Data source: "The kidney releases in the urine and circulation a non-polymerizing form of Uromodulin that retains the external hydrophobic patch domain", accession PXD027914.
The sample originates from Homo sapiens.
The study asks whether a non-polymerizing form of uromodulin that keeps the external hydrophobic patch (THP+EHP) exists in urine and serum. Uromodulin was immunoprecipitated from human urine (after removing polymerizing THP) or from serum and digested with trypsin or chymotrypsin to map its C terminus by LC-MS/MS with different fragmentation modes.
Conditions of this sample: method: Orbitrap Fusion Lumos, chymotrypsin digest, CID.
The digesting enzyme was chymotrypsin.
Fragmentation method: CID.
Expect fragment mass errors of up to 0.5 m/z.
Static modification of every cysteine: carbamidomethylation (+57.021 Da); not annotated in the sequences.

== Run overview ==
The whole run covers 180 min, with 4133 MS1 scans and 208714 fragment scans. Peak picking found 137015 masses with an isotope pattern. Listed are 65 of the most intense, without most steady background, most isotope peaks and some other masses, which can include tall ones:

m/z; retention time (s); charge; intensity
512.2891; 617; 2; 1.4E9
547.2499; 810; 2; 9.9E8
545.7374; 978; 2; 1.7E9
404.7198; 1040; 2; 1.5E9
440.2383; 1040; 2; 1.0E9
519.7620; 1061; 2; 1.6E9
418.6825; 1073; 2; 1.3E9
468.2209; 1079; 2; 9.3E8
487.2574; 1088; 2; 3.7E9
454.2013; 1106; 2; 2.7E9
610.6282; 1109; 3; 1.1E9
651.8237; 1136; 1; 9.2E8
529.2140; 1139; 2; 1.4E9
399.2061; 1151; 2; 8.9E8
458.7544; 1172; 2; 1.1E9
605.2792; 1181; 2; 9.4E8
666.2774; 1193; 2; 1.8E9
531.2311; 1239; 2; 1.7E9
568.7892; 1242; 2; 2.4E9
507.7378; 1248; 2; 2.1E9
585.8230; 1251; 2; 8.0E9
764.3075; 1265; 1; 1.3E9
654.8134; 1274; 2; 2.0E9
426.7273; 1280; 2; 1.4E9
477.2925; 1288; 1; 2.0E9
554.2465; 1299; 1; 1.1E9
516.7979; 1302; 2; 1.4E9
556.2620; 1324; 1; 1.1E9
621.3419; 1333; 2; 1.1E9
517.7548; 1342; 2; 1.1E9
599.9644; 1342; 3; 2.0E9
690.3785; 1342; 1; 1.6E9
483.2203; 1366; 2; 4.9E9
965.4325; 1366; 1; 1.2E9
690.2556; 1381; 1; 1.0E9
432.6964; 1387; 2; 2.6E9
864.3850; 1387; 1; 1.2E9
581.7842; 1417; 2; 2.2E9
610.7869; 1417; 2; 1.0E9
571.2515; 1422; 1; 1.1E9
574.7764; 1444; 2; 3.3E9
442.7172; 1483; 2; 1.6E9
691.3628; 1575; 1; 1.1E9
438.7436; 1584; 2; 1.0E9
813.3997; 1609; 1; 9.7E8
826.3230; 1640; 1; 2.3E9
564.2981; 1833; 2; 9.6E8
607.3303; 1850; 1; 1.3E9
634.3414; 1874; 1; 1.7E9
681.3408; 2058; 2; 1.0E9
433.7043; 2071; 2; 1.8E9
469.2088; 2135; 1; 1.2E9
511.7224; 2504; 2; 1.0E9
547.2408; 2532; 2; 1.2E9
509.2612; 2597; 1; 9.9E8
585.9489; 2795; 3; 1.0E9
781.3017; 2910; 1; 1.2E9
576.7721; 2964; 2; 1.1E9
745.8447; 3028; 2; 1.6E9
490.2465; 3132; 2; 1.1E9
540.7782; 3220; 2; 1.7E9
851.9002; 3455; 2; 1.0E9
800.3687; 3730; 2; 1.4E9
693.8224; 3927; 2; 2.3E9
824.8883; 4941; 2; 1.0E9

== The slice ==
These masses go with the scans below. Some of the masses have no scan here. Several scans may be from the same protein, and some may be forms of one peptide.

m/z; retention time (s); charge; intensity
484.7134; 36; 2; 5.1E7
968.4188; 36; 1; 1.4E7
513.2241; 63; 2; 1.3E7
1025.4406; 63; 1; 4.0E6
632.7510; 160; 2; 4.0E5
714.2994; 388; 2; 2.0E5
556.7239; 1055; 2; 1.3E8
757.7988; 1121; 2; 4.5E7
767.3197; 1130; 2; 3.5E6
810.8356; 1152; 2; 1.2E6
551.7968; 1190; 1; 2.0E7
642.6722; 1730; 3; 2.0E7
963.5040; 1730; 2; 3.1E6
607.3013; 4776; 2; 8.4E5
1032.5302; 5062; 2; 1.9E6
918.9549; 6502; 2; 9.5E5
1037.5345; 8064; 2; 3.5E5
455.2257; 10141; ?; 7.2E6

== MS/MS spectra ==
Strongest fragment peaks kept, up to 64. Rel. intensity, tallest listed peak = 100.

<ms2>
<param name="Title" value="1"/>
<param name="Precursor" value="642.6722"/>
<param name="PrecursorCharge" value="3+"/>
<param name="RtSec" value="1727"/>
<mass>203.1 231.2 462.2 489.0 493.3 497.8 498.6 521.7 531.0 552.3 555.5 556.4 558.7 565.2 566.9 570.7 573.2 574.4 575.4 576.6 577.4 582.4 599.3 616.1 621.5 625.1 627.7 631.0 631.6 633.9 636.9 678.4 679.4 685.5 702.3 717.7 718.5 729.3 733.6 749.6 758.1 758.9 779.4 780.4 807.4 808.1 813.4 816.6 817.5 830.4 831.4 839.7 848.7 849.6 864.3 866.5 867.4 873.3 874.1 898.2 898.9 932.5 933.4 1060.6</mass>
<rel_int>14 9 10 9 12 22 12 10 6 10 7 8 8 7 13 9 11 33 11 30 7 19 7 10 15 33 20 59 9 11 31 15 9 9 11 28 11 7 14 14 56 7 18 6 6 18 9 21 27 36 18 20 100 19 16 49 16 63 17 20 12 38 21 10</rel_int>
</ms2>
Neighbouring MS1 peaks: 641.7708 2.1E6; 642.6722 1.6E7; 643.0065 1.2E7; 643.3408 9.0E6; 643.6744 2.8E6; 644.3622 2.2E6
Suggested sequence: MVTERTVDKSTGKPTLY
Chance of being right: 99%
Assigned peaks:
493.3,y4
621.5,y5
678.4,y6
779.4,y7
866.5,y8
497.8,y9²⁺
555.5,y10²⁺
733.6,y13²⁺
848.7,y15²⁺
898.2,y16²⁺
231.2,b2
817.5,b7
932.5,b8
1060.6,b9
531.0,b9²⁺
574.4,b10²⁺
625.1,b11²⁺
717.7,b13²⁺
816.6,b15²⁺
873.3,b16²⁺
565.2,b10-H2O²⁺
807.4,b15-H2O²⁺
203.1,a2
636.9,precursor-H2O³⁺
679.4,y6 13C
780.4,y7 13C
867.4,y8 13C
933.4,b8 13C

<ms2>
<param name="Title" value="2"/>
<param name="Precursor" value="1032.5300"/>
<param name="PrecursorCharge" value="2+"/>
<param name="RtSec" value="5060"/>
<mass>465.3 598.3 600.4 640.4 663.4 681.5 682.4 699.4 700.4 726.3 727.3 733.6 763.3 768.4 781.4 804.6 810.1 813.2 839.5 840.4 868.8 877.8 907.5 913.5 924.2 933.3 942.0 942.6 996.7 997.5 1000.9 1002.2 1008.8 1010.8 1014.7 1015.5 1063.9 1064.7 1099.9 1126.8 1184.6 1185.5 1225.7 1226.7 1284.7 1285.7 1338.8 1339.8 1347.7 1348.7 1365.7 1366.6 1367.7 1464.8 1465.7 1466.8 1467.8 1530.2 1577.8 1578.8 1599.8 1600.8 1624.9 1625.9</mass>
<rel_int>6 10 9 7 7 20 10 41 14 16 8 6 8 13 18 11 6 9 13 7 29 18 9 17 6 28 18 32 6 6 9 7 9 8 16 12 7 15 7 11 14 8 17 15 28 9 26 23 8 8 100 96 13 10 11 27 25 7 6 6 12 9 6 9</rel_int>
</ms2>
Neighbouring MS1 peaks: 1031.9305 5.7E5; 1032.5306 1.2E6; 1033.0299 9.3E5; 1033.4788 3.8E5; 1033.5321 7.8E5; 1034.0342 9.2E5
Suggested sequence: ATSQVLVPSKDVLQGTEEY
Chance of being right: 99%
Assigned peaks:
598.3,y5
726.3,y6
839.5,y7
1365.7,y12
1464.8,y13
1577.8,y14
600.4,b6
699.4,b7
1225.7,b12
1338.8,b13
1466.8,b14
1624.9,b16
942.0,b18²⁺
1347.7,y12-H2O
681.5,b7-H2O
768.4,a8
700.4,b7 13C
727.3,y6 13C
840.4,y7 13C
1226.7,b12 13C
1339.8,b13 13C
1366.6,y12 13C
1465.7,y13 13C
1467.8,b14 13C
1578.8,y14 13C

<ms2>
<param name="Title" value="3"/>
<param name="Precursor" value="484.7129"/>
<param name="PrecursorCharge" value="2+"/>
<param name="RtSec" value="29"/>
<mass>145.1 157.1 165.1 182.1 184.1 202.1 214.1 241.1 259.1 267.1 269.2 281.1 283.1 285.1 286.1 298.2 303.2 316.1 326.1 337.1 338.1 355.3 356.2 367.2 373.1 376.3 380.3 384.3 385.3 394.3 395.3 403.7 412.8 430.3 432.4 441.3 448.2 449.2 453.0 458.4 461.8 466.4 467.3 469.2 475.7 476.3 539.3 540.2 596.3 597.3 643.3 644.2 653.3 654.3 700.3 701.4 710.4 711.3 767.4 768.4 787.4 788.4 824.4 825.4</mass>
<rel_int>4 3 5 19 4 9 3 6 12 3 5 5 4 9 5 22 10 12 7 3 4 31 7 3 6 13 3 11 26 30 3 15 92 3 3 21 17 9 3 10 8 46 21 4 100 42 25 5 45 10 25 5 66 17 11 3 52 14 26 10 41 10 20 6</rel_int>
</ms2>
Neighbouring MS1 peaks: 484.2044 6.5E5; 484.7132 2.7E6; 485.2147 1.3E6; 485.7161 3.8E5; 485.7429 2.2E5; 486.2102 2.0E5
Suggested sequence: SGGGGGGGRGSY
Chance of being right: 99%
From: Keratin, type II cytoskeletal 1 (KRT1, P04264) (or a close relative), a common contaminant
Assigned peaks:
182.1,y1
269.2,y2
326.1,y3
539.3,y5
596.3,y6
653.3,y7
710.4,y8
767.4,y9
384.3,y9²⁺
824.4,y10
412.8,y10²⁺
441.3,y11²⁺
145.1,b2
202.1,b3
259.1,b4
316.1,b5
373.1,b6
430.3,b7
643.3,b9
700.3,b10
787.4,b11
394.3,b11²⁺
165.1,y1-NH3
184.1,b3-H2O
241.1,b4-H2O
298.2,b5-H2O
469.2,b8-H2O
475.7,precursor-H2O²⁺
540.2,y5 13C
597.3,y6 13C
644.2,b9 13C
654.3,y7 13C
701.4,b10 13C
711.3,y8 13C
768.4,y9 13C
788.4,b11 13C
825.4,y10 13C

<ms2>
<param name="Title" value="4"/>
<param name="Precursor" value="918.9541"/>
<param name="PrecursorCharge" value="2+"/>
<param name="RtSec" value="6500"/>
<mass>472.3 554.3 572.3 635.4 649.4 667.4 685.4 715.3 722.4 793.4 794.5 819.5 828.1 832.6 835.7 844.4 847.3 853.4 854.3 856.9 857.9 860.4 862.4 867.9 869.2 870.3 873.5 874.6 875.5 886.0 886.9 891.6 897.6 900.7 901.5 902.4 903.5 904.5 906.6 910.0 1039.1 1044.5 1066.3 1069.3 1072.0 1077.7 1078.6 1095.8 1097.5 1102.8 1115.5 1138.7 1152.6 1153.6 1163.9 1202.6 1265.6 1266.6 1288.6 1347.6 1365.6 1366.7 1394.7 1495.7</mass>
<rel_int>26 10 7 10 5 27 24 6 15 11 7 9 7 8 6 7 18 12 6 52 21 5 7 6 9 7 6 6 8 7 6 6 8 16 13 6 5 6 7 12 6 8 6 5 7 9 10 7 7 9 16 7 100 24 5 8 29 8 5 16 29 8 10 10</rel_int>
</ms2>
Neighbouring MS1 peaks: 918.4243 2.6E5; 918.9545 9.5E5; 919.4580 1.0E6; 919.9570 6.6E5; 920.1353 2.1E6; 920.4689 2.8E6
Suggested sequence: GAAAATEIPDFASYPKDL
Chance of being right: 99%
From: UDP-GlcNAc:betaGal beta-1,3-N-acetylglucosaminyltransferase 8 (B3GNT8, Q7Z7M8)
Assigned peaks:
472.3,y4
635.4,y5
722.4,y6
793.4,y7
1152.6,y10
1265.6,y11
1394.7,y12
1495.7,y13
819.5,y15²⁺
572.3,b7
685.4,b8
1044.5,b11
1115.5,b12
1202.6,b13
1365.6,b14
853.4,b17²⁺
554.3,b7-H2O
667.4,b8-H2O
1097.5,b12-H2O
1347.6,b14-H2O
910.0,precursor-H2O²⁺
1153.6,y10 13C
1266.6,y11 13C
1366.7,b14 13C

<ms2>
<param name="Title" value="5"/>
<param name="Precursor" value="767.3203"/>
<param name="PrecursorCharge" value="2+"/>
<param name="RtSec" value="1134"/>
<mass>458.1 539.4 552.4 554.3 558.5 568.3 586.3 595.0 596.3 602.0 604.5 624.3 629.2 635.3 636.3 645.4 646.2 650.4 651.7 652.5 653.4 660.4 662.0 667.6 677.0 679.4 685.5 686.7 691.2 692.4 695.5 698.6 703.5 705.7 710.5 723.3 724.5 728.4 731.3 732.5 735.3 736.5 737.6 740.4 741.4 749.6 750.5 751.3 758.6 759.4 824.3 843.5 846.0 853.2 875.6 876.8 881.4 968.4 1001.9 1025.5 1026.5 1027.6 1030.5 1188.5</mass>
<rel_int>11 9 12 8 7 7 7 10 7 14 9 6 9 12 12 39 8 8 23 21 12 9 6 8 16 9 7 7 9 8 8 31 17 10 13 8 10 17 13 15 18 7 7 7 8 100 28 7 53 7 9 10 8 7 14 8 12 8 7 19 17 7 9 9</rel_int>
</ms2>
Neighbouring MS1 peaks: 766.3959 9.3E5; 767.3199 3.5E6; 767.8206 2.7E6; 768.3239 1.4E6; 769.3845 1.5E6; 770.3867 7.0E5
Against scan 3, this peptide measures about 565.21 Da heavier. Recurring here: scan 3's y5, y6 and y8. Moved by the same mass, divided by the ion's charge: that scan's y10²⁺ to 695.5 (y17²⁺ here).
Suggested sequence: SGGGSYGSGGGGGGGRGSY
Chance of being right: 99%
From: Keratin, type II cytoskeletal 1 (KRT1, P04264) (or a close relative), a common contaminant
Assigned peaks:
539.4,y5
596.3,y6
710.5,y8
968.4,y12
1025.5,y13
1188.5,y14
595.0,y14²⁺
695.5,y17²⁺
635.3,b8-H2O
653.4,y7 or b8
824.3,b11 or y10
881.4,y11 or b12
758.6,precursor-H2O²⁺

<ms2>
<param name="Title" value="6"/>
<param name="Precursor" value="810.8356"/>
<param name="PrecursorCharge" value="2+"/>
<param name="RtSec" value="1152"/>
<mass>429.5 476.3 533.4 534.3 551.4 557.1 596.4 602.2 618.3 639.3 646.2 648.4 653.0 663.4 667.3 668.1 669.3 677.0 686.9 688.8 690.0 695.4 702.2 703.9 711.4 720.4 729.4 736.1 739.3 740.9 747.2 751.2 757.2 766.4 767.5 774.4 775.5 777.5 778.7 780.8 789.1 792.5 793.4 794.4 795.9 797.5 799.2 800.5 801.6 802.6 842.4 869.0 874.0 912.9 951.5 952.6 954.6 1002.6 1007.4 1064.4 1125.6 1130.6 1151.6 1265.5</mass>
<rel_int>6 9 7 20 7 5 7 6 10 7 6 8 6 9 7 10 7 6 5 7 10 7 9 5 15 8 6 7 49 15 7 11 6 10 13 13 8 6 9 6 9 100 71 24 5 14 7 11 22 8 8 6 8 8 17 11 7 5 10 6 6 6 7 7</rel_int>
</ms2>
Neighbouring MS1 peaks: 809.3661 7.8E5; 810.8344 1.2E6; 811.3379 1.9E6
Suggested sequence: SGGGSRGGGGGGYGSGGSSY
Chance of being right: 75%
Runners-up: GSGGGGGGGRGSYGSGGSSY - 10%
Assigned peaks (top candidate):
557.1,y6
739.3,y18²⁺
767.5,y19²⁺
1007.4,b13
1064.4,b14
1151.6,b15
1265.5,b17
801.6,precursor-H2O²⁺

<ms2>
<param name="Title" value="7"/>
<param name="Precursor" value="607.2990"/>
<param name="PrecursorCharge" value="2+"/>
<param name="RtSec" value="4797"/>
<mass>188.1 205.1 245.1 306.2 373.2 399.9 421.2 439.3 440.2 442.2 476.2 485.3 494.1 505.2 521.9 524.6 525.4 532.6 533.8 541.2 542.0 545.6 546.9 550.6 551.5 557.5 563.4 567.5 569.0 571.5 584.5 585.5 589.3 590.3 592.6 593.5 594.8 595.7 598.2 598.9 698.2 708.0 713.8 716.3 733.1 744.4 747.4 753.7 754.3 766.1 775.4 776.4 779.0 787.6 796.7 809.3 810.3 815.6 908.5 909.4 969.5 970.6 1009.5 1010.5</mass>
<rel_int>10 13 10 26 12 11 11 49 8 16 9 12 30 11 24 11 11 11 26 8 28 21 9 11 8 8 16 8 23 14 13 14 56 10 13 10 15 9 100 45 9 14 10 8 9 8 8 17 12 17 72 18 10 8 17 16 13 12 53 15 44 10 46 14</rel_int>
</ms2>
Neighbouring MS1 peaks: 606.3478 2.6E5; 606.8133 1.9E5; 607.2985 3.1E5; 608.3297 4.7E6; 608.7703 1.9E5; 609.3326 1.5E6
Suggested sequence: KYFPDGTVTW
Chance of being right: 99%
Assigned peaks:
205.1,y1
306.2,y2
563.4,y5
775.4,y7
439.3,b3
908.5,b8
1009.5,b9
421.2,b3-H2O
598.2,precursor-H2O²⁺
440.2,b3 13C
776.4,y7 13C
909.4,b8 13C
1010.5,b9 13C

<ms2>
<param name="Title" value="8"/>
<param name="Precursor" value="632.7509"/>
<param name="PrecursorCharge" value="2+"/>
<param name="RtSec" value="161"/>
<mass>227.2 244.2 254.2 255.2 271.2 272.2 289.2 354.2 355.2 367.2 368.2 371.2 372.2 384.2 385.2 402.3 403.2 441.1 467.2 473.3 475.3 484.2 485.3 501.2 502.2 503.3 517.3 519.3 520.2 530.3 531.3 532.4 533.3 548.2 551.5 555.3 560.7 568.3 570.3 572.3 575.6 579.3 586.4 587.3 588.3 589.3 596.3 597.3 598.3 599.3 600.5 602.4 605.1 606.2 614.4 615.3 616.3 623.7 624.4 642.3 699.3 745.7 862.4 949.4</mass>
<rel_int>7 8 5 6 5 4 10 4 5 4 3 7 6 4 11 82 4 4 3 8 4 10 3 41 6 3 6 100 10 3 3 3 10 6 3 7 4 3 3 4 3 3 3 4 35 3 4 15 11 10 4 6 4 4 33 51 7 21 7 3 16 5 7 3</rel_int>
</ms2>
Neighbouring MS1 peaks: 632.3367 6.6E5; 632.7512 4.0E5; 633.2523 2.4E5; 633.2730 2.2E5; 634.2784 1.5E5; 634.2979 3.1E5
Suggested sequence: GSGGGSYGSGGGGGGHG
Chance of being right: 90%
From: Keratin, type II cytoskeletal 1 (KRT1, P04264) (or a close relative), a common contaminant
Assigned peaks:
384.2,y5
441.1,y6
555.3,y8
642.3,y9
699.3,y10
862.4,y11
949.4,y12
385.2,b6-H2O
548.2,b7-H2O
623.7,precursor-H2O²⁺

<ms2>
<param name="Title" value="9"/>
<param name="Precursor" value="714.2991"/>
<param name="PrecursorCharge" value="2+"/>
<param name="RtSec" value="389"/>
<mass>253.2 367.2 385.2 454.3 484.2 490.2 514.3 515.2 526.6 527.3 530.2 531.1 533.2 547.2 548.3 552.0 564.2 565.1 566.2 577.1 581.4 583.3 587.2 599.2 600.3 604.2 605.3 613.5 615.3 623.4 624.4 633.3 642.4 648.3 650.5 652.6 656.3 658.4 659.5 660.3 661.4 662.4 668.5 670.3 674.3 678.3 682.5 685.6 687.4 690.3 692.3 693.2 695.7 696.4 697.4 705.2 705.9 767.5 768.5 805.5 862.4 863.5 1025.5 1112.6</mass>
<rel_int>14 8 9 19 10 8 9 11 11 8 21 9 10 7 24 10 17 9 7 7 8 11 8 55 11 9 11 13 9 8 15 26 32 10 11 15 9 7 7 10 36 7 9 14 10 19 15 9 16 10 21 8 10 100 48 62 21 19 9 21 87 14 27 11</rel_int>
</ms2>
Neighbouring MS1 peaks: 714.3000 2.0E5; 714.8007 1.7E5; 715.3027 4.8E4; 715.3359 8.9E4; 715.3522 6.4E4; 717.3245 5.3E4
Suggested sequence: GSGGGSYGSGGGGGGGRGS
Chance of being right: 99%
From: Keratin, type II cytoskeletal 1 (KRT1, P04264) (or a close relative), a common contaminant
Assigned peaks:
490.2,y6
547.2,y7
661.4,y9
805.5,y11
862.4,y12
1025.5,y13
1112.6,y14
642.4,y17²⁺
623.4,b8
385.2,b6-H2O
548.3,b7-H2O
605.3,b8-H2O
692.3,b9-H2O
633.3,b17²⁺ or y17-H2O²⁺
705.2,precursor-H2O²⁺
662.4,y9 13C
693.2,b9-H2O 13C
863.5,y12 13C

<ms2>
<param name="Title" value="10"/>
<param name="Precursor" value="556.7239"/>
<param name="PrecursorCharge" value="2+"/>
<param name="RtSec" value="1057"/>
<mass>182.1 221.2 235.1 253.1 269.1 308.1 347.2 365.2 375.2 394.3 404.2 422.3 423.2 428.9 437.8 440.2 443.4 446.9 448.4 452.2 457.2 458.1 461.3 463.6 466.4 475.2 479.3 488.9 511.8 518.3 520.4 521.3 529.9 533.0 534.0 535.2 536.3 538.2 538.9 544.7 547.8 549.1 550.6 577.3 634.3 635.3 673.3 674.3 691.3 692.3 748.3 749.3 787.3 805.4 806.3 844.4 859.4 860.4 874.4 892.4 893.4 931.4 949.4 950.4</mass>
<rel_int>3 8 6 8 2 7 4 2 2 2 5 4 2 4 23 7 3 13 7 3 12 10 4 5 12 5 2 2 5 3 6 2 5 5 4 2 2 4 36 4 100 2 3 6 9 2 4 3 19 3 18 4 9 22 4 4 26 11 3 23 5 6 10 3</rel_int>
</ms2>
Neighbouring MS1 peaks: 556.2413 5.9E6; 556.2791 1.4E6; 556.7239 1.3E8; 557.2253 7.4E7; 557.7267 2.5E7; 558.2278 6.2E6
Suggested sequence: YGSGGGGGGHGSY
Chance of being right: 99%
From: Keratin, type II cytoskeletal 1 (KRT1, P04264) (or a close relative), a common contaminant
Assigned peaks:
182.1,y1
269.1,y2
520.4,y5
577.3,y6
634.3,y7
691.3,y8
748.3,y9
805.4,y10
892.4,y11
446.9,y11²⁺
949.4,y12
475.2,y12²⁺
221.2,b2
365.2,b4
422.3,b5
479.3,b6
536.3,b7
787.3,b10
844.4,b11
673.3,y8-H2O
874.4,y11-H2O
437.8,y11-H2O²⁺
347.2,b4-H2O
404.2,b5-H2O
461.3,b6-H2O
518.3,b7-H2O
466.4,b12²⁺ or y12-H2O²⁺
547.8,precursor-H2O²⁺
521.3,y5 13C
635.3,y7 13C
692.3,y8 13C
749.3,y9 13C
806.3,y10 13C
893.4,y11 13C
950.4,y12 13C

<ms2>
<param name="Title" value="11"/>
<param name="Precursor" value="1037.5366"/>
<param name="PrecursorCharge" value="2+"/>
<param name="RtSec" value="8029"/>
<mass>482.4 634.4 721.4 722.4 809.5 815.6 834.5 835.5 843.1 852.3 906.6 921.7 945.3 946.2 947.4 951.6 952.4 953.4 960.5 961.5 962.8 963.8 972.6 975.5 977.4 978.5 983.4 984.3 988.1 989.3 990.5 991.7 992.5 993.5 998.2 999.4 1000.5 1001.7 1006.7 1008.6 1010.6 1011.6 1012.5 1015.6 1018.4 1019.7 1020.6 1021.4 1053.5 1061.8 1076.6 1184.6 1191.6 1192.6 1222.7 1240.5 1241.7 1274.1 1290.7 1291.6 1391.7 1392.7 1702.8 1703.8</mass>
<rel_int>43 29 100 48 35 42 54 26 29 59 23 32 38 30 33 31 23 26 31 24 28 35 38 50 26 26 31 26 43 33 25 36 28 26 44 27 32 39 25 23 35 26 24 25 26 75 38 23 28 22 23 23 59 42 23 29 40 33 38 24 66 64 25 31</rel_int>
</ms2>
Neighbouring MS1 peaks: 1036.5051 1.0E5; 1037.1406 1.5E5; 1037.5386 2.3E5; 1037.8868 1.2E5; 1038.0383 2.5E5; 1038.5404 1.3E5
Suggested sequence: GISNPN[Deamidated]VTVDEIISSGTRTL
Chance of being right: 85%
Runners-up: GISN[Deamidated]PNVTVDEIISSGTRTL - 5%
From: Isoform 2 of Mannan-binding lectin serine protease 1 (MASP1, P48740-2)
Assigned peaks (top candidate):
634.4,y6
721.4,y7
834.5,y8
947.4,y9
1076.6,y10
1191.6,y11
1290.7,y12
1391.7,y13
1702.8,y16
1240.5,b12
921.7,b18²⁺
843.1,y16-H2O²⁺
722.4,y7 13C
835.5,y8 13C
1192.6,y11 13C
1291.6,y12 13C
1392.7,y13 13C
1703.8,y16 13C

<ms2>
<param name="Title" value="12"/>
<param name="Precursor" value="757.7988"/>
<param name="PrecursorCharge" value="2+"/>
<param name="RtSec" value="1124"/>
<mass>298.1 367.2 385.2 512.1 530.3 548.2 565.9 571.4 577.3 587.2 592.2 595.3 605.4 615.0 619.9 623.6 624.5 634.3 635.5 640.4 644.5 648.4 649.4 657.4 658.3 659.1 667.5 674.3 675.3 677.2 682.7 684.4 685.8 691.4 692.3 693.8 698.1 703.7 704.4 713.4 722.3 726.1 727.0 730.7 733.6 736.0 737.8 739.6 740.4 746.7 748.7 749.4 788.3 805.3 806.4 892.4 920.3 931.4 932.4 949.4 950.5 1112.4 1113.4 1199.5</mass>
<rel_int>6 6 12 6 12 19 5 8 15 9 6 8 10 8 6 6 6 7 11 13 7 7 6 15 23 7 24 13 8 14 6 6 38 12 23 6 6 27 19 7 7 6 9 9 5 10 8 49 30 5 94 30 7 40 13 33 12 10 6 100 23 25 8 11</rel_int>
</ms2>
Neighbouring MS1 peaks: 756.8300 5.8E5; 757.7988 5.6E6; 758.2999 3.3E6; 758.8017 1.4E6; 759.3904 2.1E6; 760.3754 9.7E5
Relative to scan 8, the neutral mass is about 250.10 Da heavier. Moved by the same mass: that scan's y5 to 634.3 (y7 here), y6 to 691.4 (y8 here), y8 to 805.3 (y10 here), y9 to 892.4 (y11 here), y10 to 949.4 (y12 here).
Suggested sequence: GSGGGSYGSGGGGGGHGSY
Chance of being right: 99%
From: Keratin, type II cytoskeletal 1 (KRT1, P04264) (or a close relative), a common contaminant
Assigned peaks:
577.3,y6
634.3,y7
691.4,y8
805.3,y10
892.4,y11
949.4,y12
1112.4,y13
1199.5,y14
657.4,y16²⁺
685.8,y17²⁺
667.5,b18²⁺
931.4,y12-H2O
298.1,b5-H2O
385.2,b6-H2O
548.2,b7-H2O
605.4,b8-H2O
692.3,b9-H2O
920.3,b13-H2O
595.3,a8 or b16²⁺
748.7,precursor-H2O²⁺
932.4,y12-H2O 13C
950.5,y12 13C
1113.4,y13 13C

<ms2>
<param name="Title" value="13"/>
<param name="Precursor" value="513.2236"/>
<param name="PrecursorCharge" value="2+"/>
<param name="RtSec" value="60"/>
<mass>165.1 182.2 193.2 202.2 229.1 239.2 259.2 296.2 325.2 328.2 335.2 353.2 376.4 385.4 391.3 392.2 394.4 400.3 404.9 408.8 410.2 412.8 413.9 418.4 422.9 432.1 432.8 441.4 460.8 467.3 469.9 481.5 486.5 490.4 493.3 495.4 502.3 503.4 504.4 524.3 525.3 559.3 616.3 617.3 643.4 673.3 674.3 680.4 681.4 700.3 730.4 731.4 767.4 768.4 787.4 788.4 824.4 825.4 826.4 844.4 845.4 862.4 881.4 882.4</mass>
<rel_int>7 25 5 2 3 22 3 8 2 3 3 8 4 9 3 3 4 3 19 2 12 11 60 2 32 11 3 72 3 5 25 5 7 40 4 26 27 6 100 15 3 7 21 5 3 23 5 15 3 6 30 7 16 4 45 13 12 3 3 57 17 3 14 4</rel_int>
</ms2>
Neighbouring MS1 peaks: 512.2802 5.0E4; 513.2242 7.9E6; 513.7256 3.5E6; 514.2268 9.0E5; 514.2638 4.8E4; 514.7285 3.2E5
Suggested sequence: SGGGSRGGGGGGY
Chance of being right: 99%
From: Keratin, type II cytoskeletal 1 (KRT1, P04264) (or a close relative), a common contaminant
Assigned peaks:
182.2,y1
239.2,y2
296.2,y3
353.2,y4
410.2,y5
467.3,y6
524.3,y7
680.4,y8
767.4,y9
824.4,y10
412.8,y10²⁺
881.4,y11
441.4,y11²⁺
469.9,y12²⁺
202.2,b3
259.2,b4
502.3,b6
559.3,b7
616.3,b8
673.3,b9
730.4,b10
787.4,b11
844.4,b12
422.9,b12²⁺
335.2,y4-H2O
328.2,b5-H2O
504.4,precursor-H2O²⁺
503.4,b6 13C
525.3,y7 13C
617.3,b8 13C
674.3,b9 13C
681.4,y8 13C
731.4,b10 13C
768.4,y9 13C
788.4,b11 13C
825.4,y10 13C
845.4,b12 13C
882.4,y11 13C

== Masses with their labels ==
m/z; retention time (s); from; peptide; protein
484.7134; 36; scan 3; SGGGGGGGRGSY; KRT1 (or a close relative), a contaminant
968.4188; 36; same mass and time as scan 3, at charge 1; SGGGGGGGRGSY; KRT1 (or a close relative), a contaminant
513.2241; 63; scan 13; SGGGSRGGGGGGY; KRT1 (or a close relative), a contaminant
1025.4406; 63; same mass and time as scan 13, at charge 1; SGGGSRGGGGGGY; KRT1 (or a close relative), a contaminant
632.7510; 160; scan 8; GSGGGSYGSGGGGGGHG; KRT1 (or a close relative), a contaminant
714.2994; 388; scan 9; GSGGGSYGSGGGGGGGRGS; KRT1 (or a close relative), a contaminant
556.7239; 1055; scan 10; YGSGGGGGGHGSY; KRT1 (or a close relative), a contaminant
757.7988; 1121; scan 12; GSGGGSYGSGGGGGGHGSY; KRT1 (or a close relative), a contaminant
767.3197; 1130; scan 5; SGGGSYGSGGGGGGGRGSY; KRT1 (or a close relative), a contaminant
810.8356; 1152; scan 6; SGGGSRGGGGGGYGSGGSSY (uncertain); -
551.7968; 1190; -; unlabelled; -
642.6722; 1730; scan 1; MVTERTVDKSTGKPTLY; -
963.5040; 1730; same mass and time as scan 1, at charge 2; MVTERTVDKSTGKPTLY; -
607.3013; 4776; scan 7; KYFPDGTVTW; -
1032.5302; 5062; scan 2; ATSQVLVPSKDVLQGTEEY; -
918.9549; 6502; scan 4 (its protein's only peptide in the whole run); GAAAATEIPDFASYPKDL; B3GNT8 (rests on one peptide)
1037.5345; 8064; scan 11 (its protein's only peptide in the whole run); GISNPN[Deamidated]VTVDEIISSGTRTL (site uncertain); MASP1 (rests on one peptide)
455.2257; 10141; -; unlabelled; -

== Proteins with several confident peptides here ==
- Scans 3, 5, 8, 9, 10, 12 and 13: 7 peptides of Keratin, type II cytoskeletal 1 (KRT1, P04264), a common contaminant. These scans cover residues 513-525, 533-552 and 560-578 of its 644 residues.